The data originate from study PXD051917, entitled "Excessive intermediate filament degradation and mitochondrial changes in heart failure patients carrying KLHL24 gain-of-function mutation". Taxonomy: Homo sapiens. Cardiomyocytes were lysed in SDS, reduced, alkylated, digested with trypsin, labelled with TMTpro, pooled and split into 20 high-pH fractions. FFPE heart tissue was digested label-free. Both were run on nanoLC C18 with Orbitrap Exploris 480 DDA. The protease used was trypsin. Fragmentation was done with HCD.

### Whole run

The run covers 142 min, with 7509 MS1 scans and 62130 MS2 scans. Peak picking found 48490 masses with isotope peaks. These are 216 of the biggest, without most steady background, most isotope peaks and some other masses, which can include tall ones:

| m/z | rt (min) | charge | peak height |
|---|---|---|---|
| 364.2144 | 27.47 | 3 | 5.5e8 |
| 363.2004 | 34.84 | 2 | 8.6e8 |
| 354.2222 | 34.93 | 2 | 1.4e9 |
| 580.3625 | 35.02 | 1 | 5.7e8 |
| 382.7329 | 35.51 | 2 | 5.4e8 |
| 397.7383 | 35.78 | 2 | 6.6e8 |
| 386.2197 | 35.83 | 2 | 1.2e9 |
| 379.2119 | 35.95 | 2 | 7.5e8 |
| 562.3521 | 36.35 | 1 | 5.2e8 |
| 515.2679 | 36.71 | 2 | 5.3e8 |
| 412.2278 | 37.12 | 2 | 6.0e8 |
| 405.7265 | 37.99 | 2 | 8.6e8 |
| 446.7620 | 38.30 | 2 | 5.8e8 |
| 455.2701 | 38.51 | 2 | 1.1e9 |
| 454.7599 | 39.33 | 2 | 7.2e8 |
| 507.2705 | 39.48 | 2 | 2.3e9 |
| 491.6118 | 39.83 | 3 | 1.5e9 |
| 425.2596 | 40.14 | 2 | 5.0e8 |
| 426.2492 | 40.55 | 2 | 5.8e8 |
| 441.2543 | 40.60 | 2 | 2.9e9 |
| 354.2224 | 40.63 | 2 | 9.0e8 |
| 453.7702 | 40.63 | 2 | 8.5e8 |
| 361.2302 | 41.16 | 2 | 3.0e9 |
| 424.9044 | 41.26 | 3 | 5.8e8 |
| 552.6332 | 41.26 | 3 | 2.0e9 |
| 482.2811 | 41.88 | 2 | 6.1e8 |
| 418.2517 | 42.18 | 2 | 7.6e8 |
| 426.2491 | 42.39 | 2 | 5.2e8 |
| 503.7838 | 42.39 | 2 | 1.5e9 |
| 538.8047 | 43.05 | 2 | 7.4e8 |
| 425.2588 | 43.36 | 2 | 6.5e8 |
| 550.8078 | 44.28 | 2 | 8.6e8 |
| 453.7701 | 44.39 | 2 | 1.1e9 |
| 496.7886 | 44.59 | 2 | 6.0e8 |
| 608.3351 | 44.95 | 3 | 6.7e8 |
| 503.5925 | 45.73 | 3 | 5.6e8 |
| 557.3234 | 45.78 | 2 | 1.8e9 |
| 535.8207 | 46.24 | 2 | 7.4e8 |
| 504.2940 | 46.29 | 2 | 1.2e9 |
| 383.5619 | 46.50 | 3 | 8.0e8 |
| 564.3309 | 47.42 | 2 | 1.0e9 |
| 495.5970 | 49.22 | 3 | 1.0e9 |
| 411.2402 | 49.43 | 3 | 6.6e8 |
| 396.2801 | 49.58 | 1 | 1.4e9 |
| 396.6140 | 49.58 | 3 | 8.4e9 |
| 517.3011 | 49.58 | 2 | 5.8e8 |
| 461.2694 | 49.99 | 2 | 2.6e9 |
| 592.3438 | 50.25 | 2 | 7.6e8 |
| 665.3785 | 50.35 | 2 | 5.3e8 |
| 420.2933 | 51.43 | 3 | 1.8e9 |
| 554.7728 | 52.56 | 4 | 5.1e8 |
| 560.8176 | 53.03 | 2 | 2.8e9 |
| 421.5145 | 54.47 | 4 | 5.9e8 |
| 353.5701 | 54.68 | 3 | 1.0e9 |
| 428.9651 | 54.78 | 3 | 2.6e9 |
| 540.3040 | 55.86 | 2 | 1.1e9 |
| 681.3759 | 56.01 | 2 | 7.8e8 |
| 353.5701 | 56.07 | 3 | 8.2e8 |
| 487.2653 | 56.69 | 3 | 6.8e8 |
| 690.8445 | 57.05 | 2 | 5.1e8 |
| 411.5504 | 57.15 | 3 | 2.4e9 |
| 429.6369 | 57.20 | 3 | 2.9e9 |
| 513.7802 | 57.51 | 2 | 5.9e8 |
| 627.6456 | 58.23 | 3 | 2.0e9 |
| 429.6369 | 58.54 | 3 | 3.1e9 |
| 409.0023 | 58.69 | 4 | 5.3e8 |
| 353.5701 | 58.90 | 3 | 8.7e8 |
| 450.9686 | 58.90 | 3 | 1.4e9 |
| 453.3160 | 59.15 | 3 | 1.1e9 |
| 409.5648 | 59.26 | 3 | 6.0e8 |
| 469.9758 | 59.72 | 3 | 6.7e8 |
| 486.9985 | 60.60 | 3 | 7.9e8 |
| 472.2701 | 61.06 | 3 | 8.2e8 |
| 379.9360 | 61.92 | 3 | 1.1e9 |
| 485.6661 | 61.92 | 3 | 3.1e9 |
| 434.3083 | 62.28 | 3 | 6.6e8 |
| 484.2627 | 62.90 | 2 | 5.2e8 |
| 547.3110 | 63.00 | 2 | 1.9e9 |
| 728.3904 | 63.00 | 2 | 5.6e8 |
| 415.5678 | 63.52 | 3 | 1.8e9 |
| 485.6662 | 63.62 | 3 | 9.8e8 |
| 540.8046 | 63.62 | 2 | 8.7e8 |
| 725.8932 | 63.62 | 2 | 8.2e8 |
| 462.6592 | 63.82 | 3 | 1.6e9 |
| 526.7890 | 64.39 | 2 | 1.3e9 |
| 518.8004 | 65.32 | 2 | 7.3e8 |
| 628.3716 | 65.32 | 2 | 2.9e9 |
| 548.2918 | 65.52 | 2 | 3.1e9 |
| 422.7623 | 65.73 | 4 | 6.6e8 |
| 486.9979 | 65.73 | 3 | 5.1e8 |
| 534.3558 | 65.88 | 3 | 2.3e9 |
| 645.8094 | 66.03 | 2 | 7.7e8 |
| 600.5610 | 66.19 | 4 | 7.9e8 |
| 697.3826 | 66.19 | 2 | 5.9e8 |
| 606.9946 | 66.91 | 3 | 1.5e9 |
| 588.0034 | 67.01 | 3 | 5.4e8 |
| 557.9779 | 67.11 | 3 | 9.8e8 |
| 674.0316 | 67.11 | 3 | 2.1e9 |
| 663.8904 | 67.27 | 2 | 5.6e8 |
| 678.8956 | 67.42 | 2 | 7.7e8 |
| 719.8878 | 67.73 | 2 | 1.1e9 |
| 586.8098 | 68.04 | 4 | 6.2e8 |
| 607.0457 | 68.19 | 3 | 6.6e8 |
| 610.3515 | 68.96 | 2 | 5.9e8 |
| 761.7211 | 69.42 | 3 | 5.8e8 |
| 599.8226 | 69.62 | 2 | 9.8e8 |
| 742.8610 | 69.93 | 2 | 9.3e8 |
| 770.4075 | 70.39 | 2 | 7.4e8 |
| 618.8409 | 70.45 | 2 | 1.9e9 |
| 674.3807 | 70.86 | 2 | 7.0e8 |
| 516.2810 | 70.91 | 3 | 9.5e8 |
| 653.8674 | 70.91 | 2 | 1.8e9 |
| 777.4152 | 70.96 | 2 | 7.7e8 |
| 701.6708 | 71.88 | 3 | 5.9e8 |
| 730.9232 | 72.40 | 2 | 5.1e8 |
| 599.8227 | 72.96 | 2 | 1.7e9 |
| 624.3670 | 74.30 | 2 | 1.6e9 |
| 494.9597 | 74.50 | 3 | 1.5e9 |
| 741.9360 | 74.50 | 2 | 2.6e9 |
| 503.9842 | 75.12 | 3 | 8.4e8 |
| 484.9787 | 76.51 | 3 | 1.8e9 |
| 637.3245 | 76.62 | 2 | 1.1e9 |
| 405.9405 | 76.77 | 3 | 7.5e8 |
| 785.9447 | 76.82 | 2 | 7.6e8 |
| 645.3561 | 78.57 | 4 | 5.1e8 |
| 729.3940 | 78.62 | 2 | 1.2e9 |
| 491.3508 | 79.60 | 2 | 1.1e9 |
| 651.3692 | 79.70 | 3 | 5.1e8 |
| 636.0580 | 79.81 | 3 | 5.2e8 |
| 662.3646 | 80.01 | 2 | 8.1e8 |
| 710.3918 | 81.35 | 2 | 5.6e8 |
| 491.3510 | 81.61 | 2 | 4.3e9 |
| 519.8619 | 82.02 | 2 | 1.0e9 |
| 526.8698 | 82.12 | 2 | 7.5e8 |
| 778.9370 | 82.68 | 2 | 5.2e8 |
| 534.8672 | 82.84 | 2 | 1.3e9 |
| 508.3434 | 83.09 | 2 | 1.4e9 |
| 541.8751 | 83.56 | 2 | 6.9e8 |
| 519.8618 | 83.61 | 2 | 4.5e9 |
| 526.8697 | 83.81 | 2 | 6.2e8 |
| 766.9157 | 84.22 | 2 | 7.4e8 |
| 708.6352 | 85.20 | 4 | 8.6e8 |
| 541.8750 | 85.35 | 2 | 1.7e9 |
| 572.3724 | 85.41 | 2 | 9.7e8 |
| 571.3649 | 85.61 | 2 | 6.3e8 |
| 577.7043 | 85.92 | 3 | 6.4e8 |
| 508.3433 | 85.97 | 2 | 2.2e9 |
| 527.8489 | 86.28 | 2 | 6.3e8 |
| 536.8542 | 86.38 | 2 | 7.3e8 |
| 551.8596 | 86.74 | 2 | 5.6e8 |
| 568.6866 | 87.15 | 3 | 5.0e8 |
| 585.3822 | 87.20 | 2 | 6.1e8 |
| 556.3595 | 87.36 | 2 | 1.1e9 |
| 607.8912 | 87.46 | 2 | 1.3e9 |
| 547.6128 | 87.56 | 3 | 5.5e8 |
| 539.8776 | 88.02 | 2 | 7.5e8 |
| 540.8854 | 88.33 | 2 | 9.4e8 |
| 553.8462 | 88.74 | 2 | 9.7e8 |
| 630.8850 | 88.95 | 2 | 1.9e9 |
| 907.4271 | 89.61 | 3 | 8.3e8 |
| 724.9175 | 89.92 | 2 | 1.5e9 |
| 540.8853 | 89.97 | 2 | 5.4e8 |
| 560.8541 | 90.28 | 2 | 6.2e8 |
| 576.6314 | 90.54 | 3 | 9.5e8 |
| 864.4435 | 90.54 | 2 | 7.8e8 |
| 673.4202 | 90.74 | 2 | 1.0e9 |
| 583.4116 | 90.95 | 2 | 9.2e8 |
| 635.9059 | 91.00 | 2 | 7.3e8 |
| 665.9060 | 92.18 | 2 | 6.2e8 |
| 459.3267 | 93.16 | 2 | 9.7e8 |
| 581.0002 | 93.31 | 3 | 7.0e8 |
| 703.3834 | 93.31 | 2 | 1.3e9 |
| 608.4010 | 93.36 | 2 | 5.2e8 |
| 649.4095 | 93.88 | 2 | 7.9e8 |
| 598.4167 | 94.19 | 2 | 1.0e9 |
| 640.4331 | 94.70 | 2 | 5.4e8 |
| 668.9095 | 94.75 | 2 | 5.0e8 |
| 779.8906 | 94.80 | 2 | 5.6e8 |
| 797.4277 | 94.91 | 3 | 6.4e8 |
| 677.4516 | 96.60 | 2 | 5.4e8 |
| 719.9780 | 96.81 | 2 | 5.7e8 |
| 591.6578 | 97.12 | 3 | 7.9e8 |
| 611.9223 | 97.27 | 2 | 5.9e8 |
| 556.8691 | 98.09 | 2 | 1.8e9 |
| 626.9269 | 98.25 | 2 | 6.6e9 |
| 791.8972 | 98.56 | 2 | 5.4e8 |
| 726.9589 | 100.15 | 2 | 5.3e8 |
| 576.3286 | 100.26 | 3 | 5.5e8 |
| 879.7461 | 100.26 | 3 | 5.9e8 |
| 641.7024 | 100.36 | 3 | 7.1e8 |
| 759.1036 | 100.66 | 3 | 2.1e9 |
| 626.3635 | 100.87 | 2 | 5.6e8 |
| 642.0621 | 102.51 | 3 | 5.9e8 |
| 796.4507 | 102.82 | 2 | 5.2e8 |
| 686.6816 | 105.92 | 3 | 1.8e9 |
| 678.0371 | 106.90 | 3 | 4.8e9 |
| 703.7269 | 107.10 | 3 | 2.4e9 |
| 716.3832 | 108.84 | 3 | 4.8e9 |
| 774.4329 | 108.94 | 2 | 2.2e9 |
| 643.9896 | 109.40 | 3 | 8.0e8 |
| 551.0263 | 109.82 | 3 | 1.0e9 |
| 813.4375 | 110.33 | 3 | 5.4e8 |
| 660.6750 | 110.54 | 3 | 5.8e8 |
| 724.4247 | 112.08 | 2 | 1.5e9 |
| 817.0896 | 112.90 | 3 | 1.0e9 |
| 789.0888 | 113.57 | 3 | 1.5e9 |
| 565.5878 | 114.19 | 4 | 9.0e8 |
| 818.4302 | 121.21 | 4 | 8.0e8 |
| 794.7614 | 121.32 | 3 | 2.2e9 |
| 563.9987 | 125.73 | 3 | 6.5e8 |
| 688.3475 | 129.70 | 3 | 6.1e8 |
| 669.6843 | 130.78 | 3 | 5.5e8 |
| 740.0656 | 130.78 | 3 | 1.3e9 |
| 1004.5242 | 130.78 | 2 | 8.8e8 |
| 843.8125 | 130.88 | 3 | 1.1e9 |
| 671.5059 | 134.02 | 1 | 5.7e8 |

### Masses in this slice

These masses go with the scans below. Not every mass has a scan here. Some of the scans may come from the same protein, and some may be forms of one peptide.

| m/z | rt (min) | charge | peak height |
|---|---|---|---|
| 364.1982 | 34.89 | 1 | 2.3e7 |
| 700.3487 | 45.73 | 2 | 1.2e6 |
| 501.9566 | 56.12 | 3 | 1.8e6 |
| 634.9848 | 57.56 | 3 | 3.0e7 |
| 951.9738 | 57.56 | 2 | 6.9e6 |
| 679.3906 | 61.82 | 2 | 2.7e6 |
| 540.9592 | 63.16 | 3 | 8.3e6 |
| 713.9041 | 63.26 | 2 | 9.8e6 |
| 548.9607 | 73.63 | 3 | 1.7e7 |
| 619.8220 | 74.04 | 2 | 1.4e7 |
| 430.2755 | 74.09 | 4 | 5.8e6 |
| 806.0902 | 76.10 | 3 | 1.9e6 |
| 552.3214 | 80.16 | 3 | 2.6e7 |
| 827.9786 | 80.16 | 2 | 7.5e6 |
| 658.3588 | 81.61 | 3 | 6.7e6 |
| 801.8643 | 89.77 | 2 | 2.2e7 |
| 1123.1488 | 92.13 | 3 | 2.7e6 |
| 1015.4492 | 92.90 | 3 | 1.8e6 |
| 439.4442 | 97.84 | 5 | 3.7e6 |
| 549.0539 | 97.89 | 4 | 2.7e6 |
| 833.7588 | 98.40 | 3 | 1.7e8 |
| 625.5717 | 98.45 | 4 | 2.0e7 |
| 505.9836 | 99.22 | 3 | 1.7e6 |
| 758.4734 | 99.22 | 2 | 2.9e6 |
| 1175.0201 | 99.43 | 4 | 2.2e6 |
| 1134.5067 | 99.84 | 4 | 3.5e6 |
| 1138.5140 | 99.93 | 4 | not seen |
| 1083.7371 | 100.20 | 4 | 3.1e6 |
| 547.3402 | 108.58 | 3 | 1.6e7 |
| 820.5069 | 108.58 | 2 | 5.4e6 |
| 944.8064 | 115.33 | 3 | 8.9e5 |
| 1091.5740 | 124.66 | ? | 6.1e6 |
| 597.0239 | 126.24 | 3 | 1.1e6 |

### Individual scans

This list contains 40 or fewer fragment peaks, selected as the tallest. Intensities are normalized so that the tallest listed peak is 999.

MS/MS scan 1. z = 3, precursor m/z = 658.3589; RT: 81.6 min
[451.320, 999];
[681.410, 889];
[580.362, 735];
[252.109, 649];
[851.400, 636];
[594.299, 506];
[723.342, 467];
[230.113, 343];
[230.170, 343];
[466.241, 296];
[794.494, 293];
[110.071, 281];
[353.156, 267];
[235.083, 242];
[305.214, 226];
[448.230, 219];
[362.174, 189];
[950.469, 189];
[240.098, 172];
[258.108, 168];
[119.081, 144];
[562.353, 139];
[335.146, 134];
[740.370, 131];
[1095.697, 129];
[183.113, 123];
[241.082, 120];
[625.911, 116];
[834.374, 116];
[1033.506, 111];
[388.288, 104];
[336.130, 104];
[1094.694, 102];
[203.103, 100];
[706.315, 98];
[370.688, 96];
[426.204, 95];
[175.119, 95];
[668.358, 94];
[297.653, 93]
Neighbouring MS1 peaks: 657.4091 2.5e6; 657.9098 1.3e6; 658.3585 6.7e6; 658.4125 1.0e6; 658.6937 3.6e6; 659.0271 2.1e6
Ion assignments: 451.320 y_1; 580.362 y_2; 681.410 y_3; 794.494 y_4; 252.109 b_2; 353.156 b_3; 466.241 b_4; 594.299 b_5; 297.653 b_5++; 723.342 b_6; 362.174 b_6++; 851.400 b_7; 426.204 b_7++; 950.469 b_8; 562.353 y_2-H2O; 235.083 b_2-NH3; 335.146 b_3-H2O; 336.130 b_3-NH3; 448.230 b_4-H2O; 706.315 b_6-NH3; 834.374 b_7-NH3; 1033.506 b_9-H2O; 230.113 internal TQ; 240.098 internal QE-H2O; 258.108 internal QE; 110.071 imm. H; 305.214 tag ion
Best match: NHTLQEQVTQLTEK[+304.2071]
How sure: 0.99
Protein: Early endosome antigen 1 (EEA1, Q15075)

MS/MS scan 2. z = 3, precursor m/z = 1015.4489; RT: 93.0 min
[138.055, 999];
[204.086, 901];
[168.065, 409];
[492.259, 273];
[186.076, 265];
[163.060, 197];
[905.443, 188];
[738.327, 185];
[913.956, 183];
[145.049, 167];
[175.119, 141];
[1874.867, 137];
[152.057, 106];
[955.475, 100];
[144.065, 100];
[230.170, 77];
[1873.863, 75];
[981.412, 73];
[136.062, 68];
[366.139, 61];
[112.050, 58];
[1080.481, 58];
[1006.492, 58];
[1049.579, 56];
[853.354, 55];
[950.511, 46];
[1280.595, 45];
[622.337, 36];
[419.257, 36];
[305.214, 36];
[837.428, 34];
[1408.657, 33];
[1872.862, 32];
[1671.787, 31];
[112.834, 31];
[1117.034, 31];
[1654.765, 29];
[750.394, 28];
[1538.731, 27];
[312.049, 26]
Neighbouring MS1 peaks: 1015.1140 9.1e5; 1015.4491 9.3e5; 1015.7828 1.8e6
Ion assignments: 175.119 y_1; 492.259 y_4; 738.327 y_6; 853.354 y_7; 981.412 y_8; 1080.481 y_9; 1280.595 y_11; 1408.657 y_12; 419.257 b_1; 138.055 HexNAc fragment; 144.065 HexNAc fragment; 168.065 HexNAc-2H2O; 186.076 HexNAc-H2O; 204.086 HexNAc; 366.139 HexHexNAc; 913.956 Y0++; 1117.034 Y2++; 305.214 tag ion
Best match: [+304.2071]-N[+1216.4229]QSLVQDMDSMVR picked at isotope +1
How sure: 0.90
Protein: Putative phospholipase B-like 2 (PLBD2, Q8NHP8)

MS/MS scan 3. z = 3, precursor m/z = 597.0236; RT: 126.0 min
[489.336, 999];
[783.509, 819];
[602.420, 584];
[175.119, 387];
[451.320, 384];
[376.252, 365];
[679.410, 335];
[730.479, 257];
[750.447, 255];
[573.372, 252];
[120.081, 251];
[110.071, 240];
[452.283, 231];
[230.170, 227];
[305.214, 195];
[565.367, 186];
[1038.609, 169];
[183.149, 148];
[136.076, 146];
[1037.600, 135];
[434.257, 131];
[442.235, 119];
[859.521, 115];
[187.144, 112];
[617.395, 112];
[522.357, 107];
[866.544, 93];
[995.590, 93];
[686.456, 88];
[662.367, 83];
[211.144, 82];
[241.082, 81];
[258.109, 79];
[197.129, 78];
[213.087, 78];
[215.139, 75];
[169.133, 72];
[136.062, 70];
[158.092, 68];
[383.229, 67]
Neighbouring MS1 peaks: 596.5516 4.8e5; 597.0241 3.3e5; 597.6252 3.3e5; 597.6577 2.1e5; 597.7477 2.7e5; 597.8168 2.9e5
Ion assignments: 175.119 y_1; 573.372 y_5; 686.456 y_6; 783.509 y_7; 376.252 b_1; 489.336 b_2; 602.420 b_3; 730.479 b_4; 859.521 b_5; 158.092 y_1-NH3; 866.544 y_8-CH4SO; 995.590 y_9-CH4SO; 183.149 internal PL-CO; 187.144 internal LT-CO; 197.129 internal LT-H2O; 211.144 internal PL; 215.139 internal LT; 258.109 internal QE; 383.229 internal PLTA; 305.214 tag ion
Best match: [+304.2071]-ALLQEM[+15.9949]PLTALLR
How sure: 0.99
Protein: RNA-binding protein RO60 (RO60, P10155)

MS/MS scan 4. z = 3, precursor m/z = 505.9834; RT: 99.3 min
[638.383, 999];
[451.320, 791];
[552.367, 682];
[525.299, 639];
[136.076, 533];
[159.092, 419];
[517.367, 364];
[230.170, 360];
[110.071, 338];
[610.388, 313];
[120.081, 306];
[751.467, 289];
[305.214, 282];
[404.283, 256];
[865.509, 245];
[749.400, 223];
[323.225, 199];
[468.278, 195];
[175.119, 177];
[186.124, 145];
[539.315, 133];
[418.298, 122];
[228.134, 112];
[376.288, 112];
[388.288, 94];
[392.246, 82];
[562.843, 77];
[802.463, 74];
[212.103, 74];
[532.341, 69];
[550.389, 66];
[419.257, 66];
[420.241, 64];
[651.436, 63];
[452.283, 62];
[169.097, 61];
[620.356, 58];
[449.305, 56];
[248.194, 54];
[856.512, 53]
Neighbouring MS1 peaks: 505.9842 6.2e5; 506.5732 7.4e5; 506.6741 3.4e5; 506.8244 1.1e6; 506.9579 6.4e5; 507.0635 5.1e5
Ion assignments: 451.320 y_1; 552.367 y_2; 651.436 y_3; 468.278 b_1; 525.299 b_2; 638.383 b_3; 751.467 b_4; 865.509 b_5; 610.388 a_3; 228.134 internal LN; 136.076 imm. Y; 305.214 tag ion
Best match: [+304.2071]-YGLLNVTK[+304.2071]
How sure: 0.99
Protein: Rho GTPase-activating protein 12 (ARHGAP12, Q8IWW6)

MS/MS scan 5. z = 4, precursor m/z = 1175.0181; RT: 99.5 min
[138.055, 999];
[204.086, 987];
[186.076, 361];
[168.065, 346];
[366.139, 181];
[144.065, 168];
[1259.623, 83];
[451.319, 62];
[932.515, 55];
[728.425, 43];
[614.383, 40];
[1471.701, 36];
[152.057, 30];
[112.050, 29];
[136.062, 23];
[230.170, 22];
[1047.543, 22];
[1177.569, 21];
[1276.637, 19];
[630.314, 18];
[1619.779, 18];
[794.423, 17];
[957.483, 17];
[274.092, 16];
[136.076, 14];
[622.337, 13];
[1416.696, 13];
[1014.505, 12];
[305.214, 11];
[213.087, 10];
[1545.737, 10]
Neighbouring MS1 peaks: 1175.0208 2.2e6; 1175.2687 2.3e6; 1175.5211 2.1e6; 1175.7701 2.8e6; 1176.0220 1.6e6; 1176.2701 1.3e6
Ion assignments: nothing assigned
Best match: no reliable match

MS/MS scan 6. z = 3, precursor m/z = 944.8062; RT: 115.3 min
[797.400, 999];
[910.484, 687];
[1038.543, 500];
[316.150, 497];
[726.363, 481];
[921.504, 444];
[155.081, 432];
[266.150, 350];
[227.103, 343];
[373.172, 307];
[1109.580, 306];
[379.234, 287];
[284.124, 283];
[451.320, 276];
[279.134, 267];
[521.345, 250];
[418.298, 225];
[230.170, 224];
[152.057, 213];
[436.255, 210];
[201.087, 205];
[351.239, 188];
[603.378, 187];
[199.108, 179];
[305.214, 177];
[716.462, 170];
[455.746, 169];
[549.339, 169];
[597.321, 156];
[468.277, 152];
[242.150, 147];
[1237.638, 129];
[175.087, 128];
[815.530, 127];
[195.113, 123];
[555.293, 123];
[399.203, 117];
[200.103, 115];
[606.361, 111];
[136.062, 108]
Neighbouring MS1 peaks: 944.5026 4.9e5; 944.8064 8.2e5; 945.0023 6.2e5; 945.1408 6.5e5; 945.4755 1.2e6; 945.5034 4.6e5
Ion assignments: 316.150 y_3; 373.172 y_4; 921.504 y_10; 468.277 b_1; 597.321 b_2; 726.363 b_3; 797.400 b_4; 910.484 b_5; 1038.543 b_6; 1109.580 b_7; 1237.638 b_8; 201.087 y_2-H2O; 155.081 internal GP; 195.113 internal PP; 199.108 internal EP-CO; 200.103 internal QA; 227.103 internal EP; 242.150 internal LQ; 266.150 internal PPA; 284.124 internal GEP; 379.234 internal PPAL; 436.255 internal PPALG; 549.339 internal PPALGL; 305.214 tag ion
Best match: [+304.2071]-YEEALQAQSC[+57.0215]LQGEPPALGLGPEA
How sure: 0.90
Protein: Dual specificity phosphatase 28 (DUSP28, Q4G0W2)

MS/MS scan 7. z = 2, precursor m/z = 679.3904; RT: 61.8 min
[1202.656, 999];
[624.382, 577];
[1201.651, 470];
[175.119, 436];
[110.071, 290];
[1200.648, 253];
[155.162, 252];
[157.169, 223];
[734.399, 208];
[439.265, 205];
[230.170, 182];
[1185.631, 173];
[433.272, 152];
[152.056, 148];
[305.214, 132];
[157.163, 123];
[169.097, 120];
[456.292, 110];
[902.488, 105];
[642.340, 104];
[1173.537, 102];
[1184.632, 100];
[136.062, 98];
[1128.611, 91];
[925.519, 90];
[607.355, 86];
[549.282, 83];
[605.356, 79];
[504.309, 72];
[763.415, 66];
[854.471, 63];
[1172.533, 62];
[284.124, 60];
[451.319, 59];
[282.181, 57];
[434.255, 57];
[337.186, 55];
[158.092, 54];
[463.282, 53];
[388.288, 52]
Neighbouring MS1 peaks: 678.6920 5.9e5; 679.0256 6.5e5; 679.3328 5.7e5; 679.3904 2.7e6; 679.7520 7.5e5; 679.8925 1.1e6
Ion assignments: 175.119 y_1; 456.292 y_4; 624.382 y_6; 854.471 y_8; 433.272 b_1; 504.309 b_2; 605.356 b_3; 734.399 b_4; 902.488 b_6; 158.092 y_1-NH3; 439.265 y_4-NH3; 607.355 y_6-NH3; 282.181 internal PAL; 337.186 internal PAPA; 305.214 tag ion
Best match: [+304.2071]-QATEPAPALR
How sure: 0.99
Protein: Protein O-linked-mannose beta-1,4-N-acetylglucosaminyltransferase 2 (POMGNT2, Q8NAT1)

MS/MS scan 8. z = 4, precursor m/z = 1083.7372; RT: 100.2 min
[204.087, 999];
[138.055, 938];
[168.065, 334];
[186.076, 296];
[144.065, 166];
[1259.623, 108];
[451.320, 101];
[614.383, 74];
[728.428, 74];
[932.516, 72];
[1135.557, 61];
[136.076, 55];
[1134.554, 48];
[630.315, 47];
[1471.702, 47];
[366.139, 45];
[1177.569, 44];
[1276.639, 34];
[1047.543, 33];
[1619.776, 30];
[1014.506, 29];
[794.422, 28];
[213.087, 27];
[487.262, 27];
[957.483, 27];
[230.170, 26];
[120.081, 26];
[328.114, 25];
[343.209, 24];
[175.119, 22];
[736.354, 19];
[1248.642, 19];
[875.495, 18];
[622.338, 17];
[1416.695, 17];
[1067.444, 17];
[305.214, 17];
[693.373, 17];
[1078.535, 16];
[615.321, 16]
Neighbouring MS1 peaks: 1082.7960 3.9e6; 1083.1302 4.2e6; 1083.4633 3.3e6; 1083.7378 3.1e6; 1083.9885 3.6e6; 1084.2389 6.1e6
Ion assignments: nothing assigned
Best match: no peptide assigned

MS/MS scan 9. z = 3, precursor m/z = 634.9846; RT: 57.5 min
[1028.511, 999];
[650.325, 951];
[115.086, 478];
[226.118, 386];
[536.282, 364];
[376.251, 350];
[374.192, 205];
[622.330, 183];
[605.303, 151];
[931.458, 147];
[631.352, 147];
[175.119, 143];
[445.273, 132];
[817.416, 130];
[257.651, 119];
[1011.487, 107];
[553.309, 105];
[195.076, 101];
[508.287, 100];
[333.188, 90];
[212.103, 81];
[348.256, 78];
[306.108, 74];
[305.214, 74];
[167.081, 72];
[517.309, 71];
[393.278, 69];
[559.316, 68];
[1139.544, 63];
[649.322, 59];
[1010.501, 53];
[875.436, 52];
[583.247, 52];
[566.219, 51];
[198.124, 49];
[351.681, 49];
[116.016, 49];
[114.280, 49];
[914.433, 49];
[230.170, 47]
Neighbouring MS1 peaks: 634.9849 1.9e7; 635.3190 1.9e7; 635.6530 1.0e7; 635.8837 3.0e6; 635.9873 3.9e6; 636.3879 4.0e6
Ion assignments: 175.119 y_1; 333.188 y_3; 517.309 y_5; 631.352 y_6; 817.416 y_8; 931.458 y_9; 1028.511 y_10; 376.251 b_1; 536.282 b_2; 650.325 b_3; 875.436 b_5; 914.433 y_9-NH3; 1010.501 y_10-H2O; 1011.487 y_10-NH3; 1139.544 y_11-NH3; 348.256 a_1; 508.287 a_2; 622.330 a_3; 198.124 internal PQ-CO; 212.103 internal NP; 226.118 internal PQ; 583.247 internal PNGENA; 305.214 tag ion
Best match: [+304.2071]-AC[+57.0215]NPQPNGENAISAR
How sure: 0.99
Protein: Putative phospholipase B-like 2 (PLBD2, Q8NHP8)

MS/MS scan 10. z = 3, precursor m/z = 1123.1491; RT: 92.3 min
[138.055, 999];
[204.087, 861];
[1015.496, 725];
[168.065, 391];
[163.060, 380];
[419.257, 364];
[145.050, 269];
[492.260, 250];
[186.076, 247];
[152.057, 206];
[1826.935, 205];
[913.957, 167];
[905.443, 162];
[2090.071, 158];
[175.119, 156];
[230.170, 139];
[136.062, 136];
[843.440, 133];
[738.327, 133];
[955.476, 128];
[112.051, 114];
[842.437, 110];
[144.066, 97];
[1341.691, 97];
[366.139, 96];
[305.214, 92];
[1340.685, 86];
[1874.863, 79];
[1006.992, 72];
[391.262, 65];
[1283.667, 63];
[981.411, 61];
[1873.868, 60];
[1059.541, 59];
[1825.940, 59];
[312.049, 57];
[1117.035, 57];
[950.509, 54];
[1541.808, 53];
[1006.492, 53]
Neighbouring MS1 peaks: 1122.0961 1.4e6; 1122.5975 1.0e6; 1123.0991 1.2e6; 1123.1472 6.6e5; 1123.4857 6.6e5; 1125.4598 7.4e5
Ion assignments: 175.119 y_1; 492.260 y_4; 738.327 y_6; 981.411 y_8; 419.257 b_1; 391.262 a_1; 138.055 HexNAc fragment; 144.066 HexNAc fragment; 168.065 HexNAc-2H2O; 186.076 HexNAc-H2O; 204.087 HexNAc; 366.139 HexHexNAc; 913.957 Y0++; 1015.496 Y1++; 1117.035 Y2++; 305.214 tag ion
Best match: [+304.2071]-N[+1540.5285]QSLVQDMDSMVR
How sure: 0.90
Protein: Putative phospholipase B-like 2 (PLBD2, Q8NHP8)

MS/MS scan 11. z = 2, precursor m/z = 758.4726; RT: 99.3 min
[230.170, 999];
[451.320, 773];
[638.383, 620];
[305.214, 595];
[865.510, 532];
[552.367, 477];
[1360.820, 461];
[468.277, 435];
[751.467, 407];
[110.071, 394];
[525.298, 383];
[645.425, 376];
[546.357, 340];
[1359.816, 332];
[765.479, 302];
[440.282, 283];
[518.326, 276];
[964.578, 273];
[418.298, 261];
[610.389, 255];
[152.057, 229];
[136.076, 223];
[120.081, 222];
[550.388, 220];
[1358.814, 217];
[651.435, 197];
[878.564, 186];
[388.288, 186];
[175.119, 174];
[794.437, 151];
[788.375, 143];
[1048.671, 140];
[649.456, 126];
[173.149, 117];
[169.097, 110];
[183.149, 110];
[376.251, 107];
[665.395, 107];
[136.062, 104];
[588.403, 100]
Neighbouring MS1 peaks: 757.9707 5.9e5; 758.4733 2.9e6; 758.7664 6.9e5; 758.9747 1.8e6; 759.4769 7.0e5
The same neutral mass as scan 4, at another charge and at about the same time. Shared peaks include scan 4's b_1, b_2, b_3, b_4, b_5, y_1, y_2 and y_3.
Ion assignments: 451.320 y_1; 552.367 y_2; 651.435 y_3; 765.479 y_4; 878.564 y_5; 1048.671 y_7; 468.277 b_1; 525.298 b_2; 638.383 b_3; 751.467 b_4; 865.510 b_5; 964.578 b_6; 440.282 a_1; 610.389 a_3; 136.076 imm. Y; 305.214 tag ion
Best match: [+304.2071]-YGLLNVTK[+304.2071]
How sure: 0.99
Protein: Rho GTPase-activating protein 12 (ARHGAP12, Q8IWW6)

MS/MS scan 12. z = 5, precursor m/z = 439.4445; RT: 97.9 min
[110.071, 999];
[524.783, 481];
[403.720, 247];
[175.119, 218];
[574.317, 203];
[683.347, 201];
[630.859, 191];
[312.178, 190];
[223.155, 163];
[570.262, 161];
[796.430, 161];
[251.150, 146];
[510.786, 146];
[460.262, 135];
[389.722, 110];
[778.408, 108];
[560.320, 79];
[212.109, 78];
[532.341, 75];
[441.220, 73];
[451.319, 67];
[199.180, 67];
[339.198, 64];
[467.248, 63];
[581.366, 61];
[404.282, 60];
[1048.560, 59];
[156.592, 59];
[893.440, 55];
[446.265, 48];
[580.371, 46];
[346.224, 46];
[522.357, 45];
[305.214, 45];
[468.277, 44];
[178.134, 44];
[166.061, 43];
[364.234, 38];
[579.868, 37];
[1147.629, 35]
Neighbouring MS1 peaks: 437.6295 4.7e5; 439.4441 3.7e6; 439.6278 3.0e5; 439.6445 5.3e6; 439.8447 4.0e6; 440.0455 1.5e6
Ion assignments: 175.119 y_1; 312.178 y_2; 156.592 y_2++; 441.220 y_3; 570.262 y_4; 683.347 y_5; 796.430 y_6; 467.248 y_7++; 339.198 b_3++; 403.720 b_4++; 460.262 b_5++; 1048.560 b_6; 524.783 b_6++; 1147.629 b_7; 574.317 b_7++; 630.859 b_8++; 212.109 y_3-H2O++; 223.155 internal IH-CO; 251.150 internal IH; 364.234 internal IHL; 110.071 imm. H; 305.214 tag ion
Best match: [+304.2071]-TRDELEVIHLIEEHR
How sure: 0.99
Protein: RNA-binding protein RO60 (RO60, P10155)

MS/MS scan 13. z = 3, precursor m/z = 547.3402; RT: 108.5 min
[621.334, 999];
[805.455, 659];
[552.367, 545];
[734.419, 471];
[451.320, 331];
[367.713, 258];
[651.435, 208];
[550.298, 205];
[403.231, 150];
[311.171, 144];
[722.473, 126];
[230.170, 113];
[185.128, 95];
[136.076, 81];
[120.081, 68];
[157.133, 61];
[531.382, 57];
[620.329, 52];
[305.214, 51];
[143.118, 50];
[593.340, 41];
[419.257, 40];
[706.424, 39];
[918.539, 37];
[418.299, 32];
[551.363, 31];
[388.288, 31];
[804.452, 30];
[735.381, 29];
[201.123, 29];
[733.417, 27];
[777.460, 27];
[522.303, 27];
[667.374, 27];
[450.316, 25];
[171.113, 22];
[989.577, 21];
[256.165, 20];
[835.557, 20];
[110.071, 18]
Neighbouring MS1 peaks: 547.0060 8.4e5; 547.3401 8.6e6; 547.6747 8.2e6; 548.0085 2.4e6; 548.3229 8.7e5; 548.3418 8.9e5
Ion assignments: 451.320 y_1; 552.367 y_2; 651.435 y_3; 722.473 y_4; 835.557 y_5; 419.257 b_2; 550.298 b_3; 621.334 b_4; 734.419 b_5; 805.455 b_6; 918.539 b_7; 989.577 b_8; 522.303 a_3; 593.340 a_4; 706.424 a_5; 777.460 a_6; 143.118 internal AV-CO; 157.133 internal AL-CO; 171.113 internal AV; 185.128 internal AL; 201.123 internal VT; 256.165 internal ALA; 305.214 tag ion
Best match: [+304.2071]-GGMALALAVTK[+304.2071]
How sure: 0.99
Protein: RNA-binding protein RO60 (RO60, P10155)

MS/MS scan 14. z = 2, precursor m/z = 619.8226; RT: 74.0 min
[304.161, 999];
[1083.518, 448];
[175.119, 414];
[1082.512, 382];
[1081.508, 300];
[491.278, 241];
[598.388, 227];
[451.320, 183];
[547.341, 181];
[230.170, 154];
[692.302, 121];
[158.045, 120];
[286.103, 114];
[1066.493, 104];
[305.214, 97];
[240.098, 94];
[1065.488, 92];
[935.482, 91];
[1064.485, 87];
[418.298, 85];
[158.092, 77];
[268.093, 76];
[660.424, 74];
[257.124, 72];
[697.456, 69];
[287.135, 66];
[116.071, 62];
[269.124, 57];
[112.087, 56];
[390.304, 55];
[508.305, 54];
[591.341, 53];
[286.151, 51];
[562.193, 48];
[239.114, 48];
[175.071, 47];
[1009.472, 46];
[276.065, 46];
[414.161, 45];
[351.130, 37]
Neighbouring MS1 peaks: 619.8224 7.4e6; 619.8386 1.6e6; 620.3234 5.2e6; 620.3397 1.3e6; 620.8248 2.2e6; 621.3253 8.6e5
Ion assignments: 175.119 y_1; 304.161 y_2; 692.302 y_5; 418.298 b_1; 547.341 b_2; 660.424 b_3; 935.482 b_5; 158.092 y_1-NH3; 286.151 y_2-H2O; 287.135 y_2-NH3; 562.193 y_4-NH3; 390.304 a_1; 112.087 imm. R-NH3; 305.214 tag ion
Best match: [+304.2071]-LELC[+57.0215]DER
How sure: 0.99
Protein: Cytochrome b-c1 complex subunit 6, mitochondrial (UQCRH, P07919)

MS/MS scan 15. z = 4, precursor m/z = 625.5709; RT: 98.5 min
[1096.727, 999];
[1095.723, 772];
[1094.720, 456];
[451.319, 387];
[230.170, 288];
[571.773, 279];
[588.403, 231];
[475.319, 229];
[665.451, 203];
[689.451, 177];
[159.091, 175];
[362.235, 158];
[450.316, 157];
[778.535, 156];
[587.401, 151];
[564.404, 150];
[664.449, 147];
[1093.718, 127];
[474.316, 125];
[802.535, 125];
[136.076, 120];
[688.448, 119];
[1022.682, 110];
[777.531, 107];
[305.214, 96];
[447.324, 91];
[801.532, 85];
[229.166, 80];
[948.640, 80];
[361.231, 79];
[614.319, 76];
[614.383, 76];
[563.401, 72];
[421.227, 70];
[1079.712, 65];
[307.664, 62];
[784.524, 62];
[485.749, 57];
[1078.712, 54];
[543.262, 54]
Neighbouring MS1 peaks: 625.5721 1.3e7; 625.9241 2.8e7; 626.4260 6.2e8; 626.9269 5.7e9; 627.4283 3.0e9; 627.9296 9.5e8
Ion assignments: 451.319 y_1; 614.383 y_2; 362.235 b_1; 614.319 b_3; 307.664 b_3++; 421.227 b_5++; 485.749 b_6++; 543.262 b_7++; 571.773 b_8++; 136.076 imm. Y; 159.091 imm. W; 305.214 tag ion
Best match: [+304.2071]-GHDLNEDGLVSWEEYK[+304.2071]
How sure: 0.99
Protein: Calumenin (CALU, O43852)

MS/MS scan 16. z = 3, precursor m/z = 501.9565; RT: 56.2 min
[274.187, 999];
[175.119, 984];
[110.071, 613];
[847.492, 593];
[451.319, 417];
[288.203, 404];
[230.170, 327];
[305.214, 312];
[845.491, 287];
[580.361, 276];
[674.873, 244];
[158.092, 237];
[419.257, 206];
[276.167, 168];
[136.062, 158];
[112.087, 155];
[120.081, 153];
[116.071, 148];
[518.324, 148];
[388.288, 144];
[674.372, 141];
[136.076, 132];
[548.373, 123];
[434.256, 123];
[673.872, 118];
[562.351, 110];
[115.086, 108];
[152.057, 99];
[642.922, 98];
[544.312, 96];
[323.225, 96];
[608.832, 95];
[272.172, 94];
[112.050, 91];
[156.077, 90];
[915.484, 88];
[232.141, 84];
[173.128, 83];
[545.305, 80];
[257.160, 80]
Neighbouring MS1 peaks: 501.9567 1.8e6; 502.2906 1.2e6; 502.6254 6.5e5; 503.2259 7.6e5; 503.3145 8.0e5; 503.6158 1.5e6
Ion assignments: 175.119 y_1; 288.203 y_2; 545.305 y_4; 915.484 y_7; 544.312 b_6++; 608.832 b_7++; 158.092 y_1-NH3; 112.087 imm. R-NH3; 305.214 tag ion
Best match: [+304.2071]-QRQELQELR
How sure: 0.99
Protein: TNF receptor-associated factor 4 (TRAF4, Q9BUZ4)

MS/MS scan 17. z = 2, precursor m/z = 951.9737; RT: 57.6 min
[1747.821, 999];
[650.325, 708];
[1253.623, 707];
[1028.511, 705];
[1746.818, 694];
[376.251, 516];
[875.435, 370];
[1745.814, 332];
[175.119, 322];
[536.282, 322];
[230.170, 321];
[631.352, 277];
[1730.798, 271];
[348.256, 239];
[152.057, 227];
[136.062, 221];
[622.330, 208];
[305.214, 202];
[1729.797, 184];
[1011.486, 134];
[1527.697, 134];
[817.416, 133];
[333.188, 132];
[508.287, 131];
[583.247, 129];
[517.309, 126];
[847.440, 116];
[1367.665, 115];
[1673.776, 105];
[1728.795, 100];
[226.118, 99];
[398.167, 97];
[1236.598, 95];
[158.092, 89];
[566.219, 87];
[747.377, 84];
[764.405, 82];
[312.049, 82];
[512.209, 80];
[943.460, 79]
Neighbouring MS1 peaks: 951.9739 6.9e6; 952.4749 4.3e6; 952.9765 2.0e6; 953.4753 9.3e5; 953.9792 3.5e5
The same neutral mass as scan 9, in a different charge state and at about the same time. The peaks in common include scan 9's b_3, b_5, y_1, y_3, y_5, y_6, y_8 and y_10.
Ion assignments: 175.119 y_1; 333.188 y_3; 517.309 y_5; 631.352 y_6; 817.416 y_8; 1028.511 y_10; 1253.623 y_12; 1367.665 y_13; 1527.697 y_14; 376.251 b_1; 536.282 b_2; 650.325 b_3; 747.377 b_4; 875.435 b_5; 158.092 y_1-NH3; 1011.486 y_10-NH3; 1236.598 y_12-NH3; 348.256 a_1; 508.287 a_2; 622.330 a_3; 847.440 a_5; 943.460 p-NH3++; 226.118 internal PQ; 398.167 internal PNGE; 512.209 internal PNGEN; 583.247 internal PNGENA; 305.214 tag ion
Best match: [+304.2071]-AC[+57.0215]NPQPNGENAISAR
How sure: 0.99
Protein: Putative phospholipase B-like 2 (PLBD2, Q8NHP8)

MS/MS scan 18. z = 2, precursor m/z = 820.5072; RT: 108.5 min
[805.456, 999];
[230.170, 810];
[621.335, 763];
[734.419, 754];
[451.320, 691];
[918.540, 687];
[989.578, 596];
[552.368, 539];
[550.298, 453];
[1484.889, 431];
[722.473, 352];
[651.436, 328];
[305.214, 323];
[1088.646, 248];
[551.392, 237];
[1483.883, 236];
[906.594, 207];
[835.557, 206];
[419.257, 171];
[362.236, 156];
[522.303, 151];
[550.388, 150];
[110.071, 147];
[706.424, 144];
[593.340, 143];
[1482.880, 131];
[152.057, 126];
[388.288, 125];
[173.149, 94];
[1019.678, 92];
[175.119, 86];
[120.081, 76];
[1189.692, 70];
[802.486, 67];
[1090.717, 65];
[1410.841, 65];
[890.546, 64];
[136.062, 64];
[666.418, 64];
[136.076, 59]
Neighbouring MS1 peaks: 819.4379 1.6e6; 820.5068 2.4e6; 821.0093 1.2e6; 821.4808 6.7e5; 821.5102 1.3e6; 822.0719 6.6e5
The same neutral mass as scan 13, in a different charge state and at about the same time. The peaks in common include scan 13's b_6, b_7, b_8, y_1, y_2, y_3, y_4 and y_5.
Ion assignments: 451.320 y_1; 552.368 y_2; 651.436 y_3; 722.473 y_4; 835.557 y_5; 906.594 y_6; 1019.678 y_7; 1090.717 y_8; 362.236 b_1; 419.257 b_2; 550.298 b_3; 621.335 b_4; 734.419 b_5; 805.456 b_6; 918.540 b_7; 989.578 b_8; 1088.646 b_9; 1189.692 b_10; 522.303 a_3; 593.340 a_4; 706.424 a_5; 890.546 a_7; 305.214 tag ion
Best match: [+304.2071]-GGMALALAVTK[+304.2071]
How sure: 0.99
Protein: RNA-binding protein RO60 (RO60, P10155)

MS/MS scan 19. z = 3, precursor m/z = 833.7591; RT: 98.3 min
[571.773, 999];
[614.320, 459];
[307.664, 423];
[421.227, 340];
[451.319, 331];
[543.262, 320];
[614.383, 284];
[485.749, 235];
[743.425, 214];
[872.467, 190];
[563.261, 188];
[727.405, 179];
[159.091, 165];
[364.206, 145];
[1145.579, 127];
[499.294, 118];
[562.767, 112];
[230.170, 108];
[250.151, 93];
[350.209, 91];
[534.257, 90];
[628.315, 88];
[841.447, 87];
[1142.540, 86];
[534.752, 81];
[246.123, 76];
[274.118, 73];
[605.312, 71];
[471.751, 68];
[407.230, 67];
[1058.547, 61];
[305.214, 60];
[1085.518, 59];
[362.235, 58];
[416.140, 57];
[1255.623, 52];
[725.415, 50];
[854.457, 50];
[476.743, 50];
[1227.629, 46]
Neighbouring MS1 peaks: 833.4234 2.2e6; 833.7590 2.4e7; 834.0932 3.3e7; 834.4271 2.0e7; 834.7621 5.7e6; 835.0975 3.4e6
Same neutral mass as scan 15, at another charge and at about the same time. The peaks in common include scan 15's b_3, b_3++, b_5++, b_6++, b_7++, b_8++, y_1 and y_2.
Ion assignments: 451.319 y_1; 614.383 y_2; 743.425 y_3; 872.467 y_4; 1058.547 y_5; 1145.579 y_6; 362.235 b_1; 499.294 b_2; 250.151 b_2++; 614.320 b_3; 307.664 b_3++; 727.405 b_4; 364.206 b_4++; 841.447 b_5; 421.227 b_5++; 485.749 b_6++; 1085.518 b_7; 543.262 b_7++; 1142.540 b_8; 571.773 b_8++; 1255.623 b_9; 628.315 b_9++; 725.415 y_3-H2O; 854.457 y_4-H2O; 1227.629 y_7-NH3; 476.743 b_6-H2O++; 534.257 b_7-H2O++; 534.752 b_7-NH3++; 562.767 b_8-H2O++; 563.261 b_8-NH3++; 246.123 internal SW-CO; 274.118 internal SW; 416.140 internal NEDG; 159.091 imm. W; 305.214 tag ion
Best match: [+304.2071]-GHDLNEDGLVSWEEYK[+304.2071]
How sure: 0.99
Protein: Calumenin (CALU, O43852)

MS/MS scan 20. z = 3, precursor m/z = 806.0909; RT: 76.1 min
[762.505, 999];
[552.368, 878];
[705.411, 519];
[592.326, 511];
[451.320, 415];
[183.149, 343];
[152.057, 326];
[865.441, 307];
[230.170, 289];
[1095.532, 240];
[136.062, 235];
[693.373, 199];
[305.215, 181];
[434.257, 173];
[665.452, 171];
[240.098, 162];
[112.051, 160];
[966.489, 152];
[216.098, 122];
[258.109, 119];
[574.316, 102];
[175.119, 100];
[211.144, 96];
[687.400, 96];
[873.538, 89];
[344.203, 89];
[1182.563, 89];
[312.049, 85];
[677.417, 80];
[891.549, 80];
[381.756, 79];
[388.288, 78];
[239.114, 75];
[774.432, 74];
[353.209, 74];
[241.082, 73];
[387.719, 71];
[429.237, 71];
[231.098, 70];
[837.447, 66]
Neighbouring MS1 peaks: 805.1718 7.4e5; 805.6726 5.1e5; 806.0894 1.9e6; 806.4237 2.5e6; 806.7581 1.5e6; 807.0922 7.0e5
Ion assignments: 451.320 y_1; 552.368 y_2; 665.452 y_3; 762.505 y_4; 381.756 y_4++; 891.549 y_5; 434.257 b_1; 592.326 b_3; 705.411 b_4; 865.441 b_5; 966.489 b_6; 1095.532 b_7; 1182.563 b_8; 873.538 y_5-H2O; 574.316 b_3-H2O; 687.400 b_4-H2O; 677.417 a_4; 837.447 a_5; 183.149 internal PI-CO; 211.144 internal PI; 216.098 internal SQ; 231.098 internal TE; 240.098 internal QE-H2O; 258.109 internal QE; 305.215 tag ion
Best match: [+304.2071]-EGTIC[+57.0215]TESSQQEPITK[+304.2071]
How sure: 0.99
Protein: E3 ubiquitin-protein ligase RNF10 (RNF10, Q8N5U6)

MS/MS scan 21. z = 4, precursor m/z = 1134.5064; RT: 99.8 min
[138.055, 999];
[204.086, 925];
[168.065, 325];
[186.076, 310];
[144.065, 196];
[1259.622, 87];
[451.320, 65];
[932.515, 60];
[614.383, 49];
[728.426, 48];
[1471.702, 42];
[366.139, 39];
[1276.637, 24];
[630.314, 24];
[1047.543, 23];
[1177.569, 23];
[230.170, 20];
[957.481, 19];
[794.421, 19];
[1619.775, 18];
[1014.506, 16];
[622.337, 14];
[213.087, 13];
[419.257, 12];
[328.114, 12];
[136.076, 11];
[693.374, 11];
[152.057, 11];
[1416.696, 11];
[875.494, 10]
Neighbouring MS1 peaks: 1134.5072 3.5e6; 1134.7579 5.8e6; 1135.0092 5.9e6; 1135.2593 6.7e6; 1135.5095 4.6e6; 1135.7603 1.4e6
Ion assignments: nothing assigned
Best match: none found

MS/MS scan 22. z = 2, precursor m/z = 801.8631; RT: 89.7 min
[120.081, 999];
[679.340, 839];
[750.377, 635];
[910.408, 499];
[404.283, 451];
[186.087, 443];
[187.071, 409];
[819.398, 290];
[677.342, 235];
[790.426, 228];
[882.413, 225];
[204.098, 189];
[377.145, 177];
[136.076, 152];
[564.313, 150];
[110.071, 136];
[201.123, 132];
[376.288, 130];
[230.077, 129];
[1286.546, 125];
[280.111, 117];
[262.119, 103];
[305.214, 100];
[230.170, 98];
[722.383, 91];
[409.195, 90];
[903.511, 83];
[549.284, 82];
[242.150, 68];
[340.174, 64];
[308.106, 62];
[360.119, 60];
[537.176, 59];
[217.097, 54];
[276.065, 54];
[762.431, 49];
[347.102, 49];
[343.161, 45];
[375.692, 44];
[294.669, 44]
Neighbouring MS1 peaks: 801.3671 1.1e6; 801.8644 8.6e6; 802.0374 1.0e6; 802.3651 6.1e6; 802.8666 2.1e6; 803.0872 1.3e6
Ion assignments: 204.098 y_2; 404.283 b_1; 564.313 b_2; 679.340 b_3; 750.377 b_4; 910.408 b_5; 1286.546 b_8; 186.087 y_2-H2O; 187.071 y_2-NH3; 376.288 a_1; 722.383 a_4; 882.413 a_5; 230.077 internal ND; 242.150 internal LQ; 262.119 internal FN; 276.065 internal C[+57.0215]D; 280.111 internal C[+57.0215]F-CO; 308.106 internal C[+57.0215]F; 343.161 internal NDL; 347.102 internal C[+57.0215]DA; 377.145 internal FND; 537.176 internal C[+57.0215]FND; 120.081 imm. F; 305.214 tag ion
Best match: [+304.2071]-VC[+57.0215]DAC[+57.0215]FNDLQG
How sure: 0.99
Protein: Early endosome antigen 1 (EEA1, Q15075)

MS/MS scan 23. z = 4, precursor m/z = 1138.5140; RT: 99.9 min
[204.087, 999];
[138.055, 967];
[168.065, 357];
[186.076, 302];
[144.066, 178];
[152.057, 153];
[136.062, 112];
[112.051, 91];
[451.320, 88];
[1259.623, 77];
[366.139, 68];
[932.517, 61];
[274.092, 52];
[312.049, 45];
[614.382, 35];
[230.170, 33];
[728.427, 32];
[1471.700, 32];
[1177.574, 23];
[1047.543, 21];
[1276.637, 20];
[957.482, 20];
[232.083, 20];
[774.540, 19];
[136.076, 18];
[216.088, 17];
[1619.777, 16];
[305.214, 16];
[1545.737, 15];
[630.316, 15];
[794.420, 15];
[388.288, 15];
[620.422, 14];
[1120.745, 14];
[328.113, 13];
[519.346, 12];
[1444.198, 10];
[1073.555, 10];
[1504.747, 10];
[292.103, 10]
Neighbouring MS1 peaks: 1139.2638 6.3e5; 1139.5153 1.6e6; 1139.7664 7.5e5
Ion assignments: 451.320 y_1; 614.382 y_2; 728.427 y_3; 932.517 y_5; 1047.543 y_6; 1259.623 y_8; 630.316 y_8++; 1471.700 y_10; 1073.555 b_7; 138.055 HexNAc fragment; 144.066 HexNAc fragment; 168.065 HexNAc-2H2O; 186.076 HexNAc-H2O; 204.087 HexNAc; 366.139 HexHexNAc; 1444.198 Y0++; 1545.737 Y1++; 328.113 internal DDP; 136.076 imm. Y; 305.214 tag ion
Best match: [+304.2071]-NATYGYVLDDPDPDDGFNYK[+304.2071], glycosylated (about 1664 Da of glycan, composition uncertain)
How sure: 0.90
Protein: Calumenin (CALU, O43852)

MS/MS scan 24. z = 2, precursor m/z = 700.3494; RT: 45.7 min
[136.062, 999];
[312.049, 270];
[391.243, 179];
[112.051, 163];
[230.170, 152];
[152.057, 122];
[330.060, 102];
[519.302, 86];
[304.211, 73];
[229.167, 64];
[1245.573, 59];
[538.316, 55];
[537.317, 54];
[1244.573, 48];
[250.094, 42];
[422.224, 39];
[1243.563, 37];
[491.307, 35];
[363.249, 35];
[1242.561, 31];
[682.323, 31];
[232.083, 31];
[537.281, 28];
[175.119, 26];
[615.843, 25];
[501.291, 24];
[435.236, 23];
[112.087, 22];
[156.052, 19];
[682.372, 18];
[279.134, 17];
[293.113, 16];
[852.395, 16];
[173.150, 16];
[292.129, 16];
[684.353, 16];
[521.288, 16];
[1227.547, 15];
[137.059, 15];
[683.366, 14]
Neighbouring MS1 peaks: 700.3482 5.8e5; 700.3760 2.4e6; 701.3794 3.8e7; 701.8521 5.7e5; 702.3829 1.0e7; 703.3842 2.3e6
Ion assignments: 175.119 y_1; 852.395 y_7; 112.087 imm. R-NH3
Best match: [+304.2071]-NESFNNQSR
How sure: 0.90
Protein: E3 ubiquitin-protein ligase RNF10 (RNF10, Q8N5U6)

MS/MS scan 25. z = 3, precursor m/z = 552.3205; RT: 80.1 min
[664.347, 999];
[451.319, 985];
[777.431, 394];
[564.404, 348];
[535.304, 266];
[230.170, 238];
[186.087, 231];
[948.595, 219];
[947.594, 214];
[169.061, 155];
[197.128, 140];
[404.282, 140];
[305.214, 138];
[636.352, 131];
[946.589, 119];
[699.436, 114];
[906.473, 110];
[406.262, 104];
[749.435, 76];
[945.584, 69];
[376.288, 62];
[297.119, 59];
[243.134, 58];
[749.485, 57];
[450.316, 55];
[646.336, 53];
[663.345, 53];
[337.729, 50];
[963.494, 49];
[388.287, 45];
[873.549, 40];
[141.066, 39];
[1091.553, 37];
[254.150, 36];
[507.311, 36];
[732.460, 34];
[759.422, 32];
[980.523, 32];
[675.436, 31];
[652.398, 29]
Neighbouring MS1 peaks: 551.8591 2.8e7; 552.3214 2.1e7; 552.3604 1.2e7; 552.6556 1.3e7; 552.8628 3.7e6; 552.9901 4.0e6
Ion assignments: 451.319 y_1; 564.404 y_2; 749.485 y_4; 406.262 b_1; 535.304 b_2; 664.347 b_3; 777.431 b_4; 906.473 b_5; 963.494 b_6; 1091.553 b_7; 675.436 y_3-NH3; 732.460 y_4-NH3; 646.336 b_3-H2O; 759.422 b_4-H2O; 507.311 a_2; 636.352 a_3; 749.435 a_4; 186.087 internal GQ; 243.134 internal EL; 305.214 tag ion
Best match: [+304.2071]-TEELEGQIK[+304.2071]
How sure: 0.99
Protein: Early endosome antigen 1 (EEA1, Q15075)

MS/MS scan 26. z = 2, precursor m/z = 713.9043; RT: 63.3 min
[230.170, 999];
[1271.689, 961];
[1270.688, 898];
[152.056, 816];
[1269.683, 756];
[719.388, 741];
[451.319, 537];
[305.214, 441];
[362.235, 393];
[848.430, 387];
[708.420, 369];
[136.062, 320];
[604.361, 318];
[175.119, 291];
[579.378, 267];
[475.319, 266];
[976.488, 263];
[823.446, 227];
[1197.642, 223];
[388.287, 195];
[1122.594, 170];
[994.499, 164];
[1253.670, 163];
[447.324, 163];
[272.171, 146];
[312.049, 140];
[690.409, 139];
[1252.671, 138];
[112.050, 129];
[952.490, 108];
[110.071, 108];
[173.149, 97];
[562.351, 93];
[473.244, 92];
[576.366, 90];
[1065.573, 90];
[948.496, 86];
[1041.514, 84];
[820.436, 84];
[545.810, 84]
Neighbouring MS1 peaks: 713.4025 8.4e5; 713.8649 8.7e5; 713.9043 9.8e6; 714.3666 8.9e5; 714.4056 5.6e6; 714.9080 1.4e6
Ion assignments: 451.319 y_1; 579.378 y_2; 708.420 y_3; 823.446 y_4; 952.490 y_5; 1065.573 y_6; 362.235 b_1; 475.319 b_2; 604.361 b_3; 719.388 b_4; 848.430 b_5; 976.488 b_6; 562.351 y_2-NH3; 690.409 y_3-H2O; 447.324 a_2; 576.366 a_3; 820.436 a_5; 948.496 a_6; 305.214 tag ion
Best match: [+304.2071]-GLEDEQK[+304.2071]
How sure: 0.99
Protein: Cytochrome b-c1 complex subunit 6, mitochondrial (UQCRH, P07919) (or a close relative)

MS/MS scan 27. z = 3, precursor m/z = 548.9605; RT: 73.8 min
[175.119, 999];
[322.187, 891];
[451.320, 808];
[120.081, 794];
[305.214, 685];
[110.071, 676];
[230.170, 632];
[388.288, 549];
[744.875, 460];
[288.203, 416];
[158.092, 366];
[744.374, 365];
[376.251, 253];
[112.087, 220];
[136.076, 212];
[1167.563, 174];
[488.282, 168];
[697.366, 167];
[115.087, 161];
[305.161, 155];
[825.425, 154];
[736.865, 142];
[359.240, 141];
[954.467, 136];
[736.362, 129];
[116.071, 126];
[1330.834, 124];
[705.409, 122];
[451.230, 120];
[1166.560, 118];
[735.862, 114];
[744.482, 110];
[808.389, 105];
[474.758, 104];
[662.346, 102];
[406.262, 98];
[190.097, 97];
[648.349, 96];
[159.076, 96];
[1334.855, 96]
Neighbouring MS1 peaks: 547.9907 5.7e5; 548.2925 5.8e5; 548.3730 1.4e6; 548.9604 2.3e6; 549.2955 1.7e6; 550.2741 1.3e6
Ion assignments: 175.119 y_1; 322.187 y_2; 451.230 y_3; 697.366 y_5; 825.425 y_6; 954.467 y_7; 406.262 b_1; 474.758 b_5++; 662.346 b_8++; 158.092 y_1-NH3; 305.161 y_2-NH3; 112.087 imm. R-NH3; 120.081 imm. F; 305.214 tag ion
Best match: [+304.2071]-TEREQFVEFR
How sure: 0.99
Protein: Calumenin (CALU, O43852)

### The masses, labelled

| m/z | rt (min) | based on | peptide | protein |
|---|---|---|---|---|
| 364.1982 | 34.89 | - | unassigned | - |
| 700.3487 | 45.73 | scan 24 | [+304.2071]-NESFNNQSR | RNF10 |
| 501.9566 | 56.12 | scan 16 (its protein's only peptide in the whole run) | [+304.2071]-QRQELQELR | TRAF4 (rests on one peptide) |
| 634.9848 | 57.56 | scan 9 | [+304.2071]-AC[+57.0215]NPQPNGENAISAR | PLBD2 |
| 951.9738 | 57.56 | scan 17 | [+304.2071]-AC[+57.0215]NPQPNGENAISAR | PLBD2 |
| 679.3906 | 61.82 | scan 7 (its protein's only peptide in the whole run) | [+304.2071]-QATEPAPALR | POMGNT2 (rests on one peptide) |
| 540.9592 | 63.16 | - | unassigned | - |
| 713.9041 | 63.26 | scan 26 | [+304.2071]-GLEDEQK[+304.2071] | UQCRH (or a close relative) |
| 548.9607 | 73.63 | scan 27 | [+304.2071]-TEREQFVEFR | CALU |
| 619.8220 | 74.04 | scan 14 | [+304.2071]-LELC[+57.0215]DER | UQCRH |
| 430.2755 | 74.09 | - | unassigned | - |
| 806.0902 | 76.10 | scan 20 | [+304.2071]-EGTIC[+57.0215]TESSQQEPITK[+304.2071] | RNF10 |
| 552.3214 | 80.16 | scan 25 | [+304.2071]-TEELEGQIK[+304.2071] | EEA1 |
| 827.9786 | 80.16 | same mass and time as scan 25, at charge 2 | [+304.2071]-TEELEGQIK[+304.2071] | EEA1 |
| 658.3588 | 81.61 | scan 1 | NHTLQEQVTQLTEK[+304.2071] | EEA1 |
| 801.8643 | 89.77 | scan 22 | [+304.2071]-VC[+57.0215]DAC[+57.0215]FNDLQG | EEA1 |
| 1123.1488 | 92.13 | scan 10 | [+304.2071]-N[+1540.5285]QSLVQDMDSMVR | PLBD2 |
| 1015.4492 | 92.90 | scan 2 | [+304.2071]-N[+1216.4229]QSLVQDMDSMVR picked at isotope +1 | PLBD2 |
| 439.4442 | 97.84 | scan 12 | [+304.2071]-TRDELEVIHLIEEHR | RO60 |
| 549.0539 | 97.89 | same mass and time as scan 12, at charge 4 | [+304.2071]-TRDELEVIHLIEEHR | RO60 |
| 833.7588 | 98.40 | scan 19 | [+304.2071]-GHDLNEDGLVSWEEYK[+304.2071] | CALU |
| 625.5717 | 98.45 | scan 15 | [+304.2071]-GHDLNEDGLVSWEEYK[+304.2071] | CALU |
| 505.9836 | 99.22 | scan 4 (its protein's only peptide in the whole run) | [+304.2071]-YGLLNVTK[+304.2071] | ARHGAP12 (rests on one peptide) |
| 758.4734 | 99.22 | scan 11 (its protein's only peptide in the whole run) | [+304.2071]-YGLLNVTK[+304.2071] | ARHGAP12 (rests on one peptide) |
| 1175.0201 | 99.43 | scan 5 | unassigned | - |
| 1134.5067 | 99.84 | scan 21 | unassigned | - |
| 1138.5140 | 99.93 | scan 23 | [+304.2071]-NATYGYVLDDPDPDDGFNYK[+304.2071], glycosylated (about 1664 Da of glycan, composition uncertain) | CALU |
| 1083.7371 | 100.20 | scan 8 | unassigned | - |
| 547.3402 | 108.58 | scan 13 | [+304.2071]-GGMALALAVTK[+304.2071] | RO60 |
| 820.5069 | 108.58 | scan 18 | [+304.2071]-GGMALALAVTK[+304.2071] | RO60 |
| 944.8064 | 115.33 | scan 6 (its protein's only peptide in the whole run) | [+304.2071]-YEEALQAQSC[+57.0215]LQGEPPALGLGPEA | DUSP28 (rests on one peptide) |
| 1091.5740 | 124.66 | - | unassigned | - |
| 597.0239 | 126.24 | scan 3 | [+304.2071]-ALLQEM[+15.9949]PLTALLR | RO60 |

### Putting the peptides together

- Scans 1, 22 and 25: 3 peptides of Early endosome antigen 1 (EEA1, Q15075). These scans cover residues 570-583, 725-733 and 1401-1411 of its 1411 residues.
- Scans 2, 9, 10 and 17: 2 peptides of Putative phospholipase B-like 2 (PLBD2, Q8NHP8). These scans cover residues 465-477 and 494-508 of its 589 residues.
- Scans 3, 12, 13 and 18: 3 peptides of RNA-binding protein RO60 (RO60, P10155). These scans cover residues 160-170, 238-252 and 271-283 of its 538 residues.
- Scans 14 and 26: 2 peptides of Cytochrome b-c1 complex subunit 6, mitochondrial (UQCRH, P07919). These scans cover residues 2-8 and 50-56 of its 91 residues. 1 of the peptides could also come from a close relative.
- Scans 15, 19, 23 and 27: 3 peptides of Calumenin (CALU, O43852). These scans cover residues 115-150 and 232-241 of its 315 residues.
- Scans 20 and 24: 2 peptides of E3 ubiquitin-protein ligase RNF10 (RNF10, Q8N5U6). These scans cover residues 74-82 and 479-494 of its 811 residues.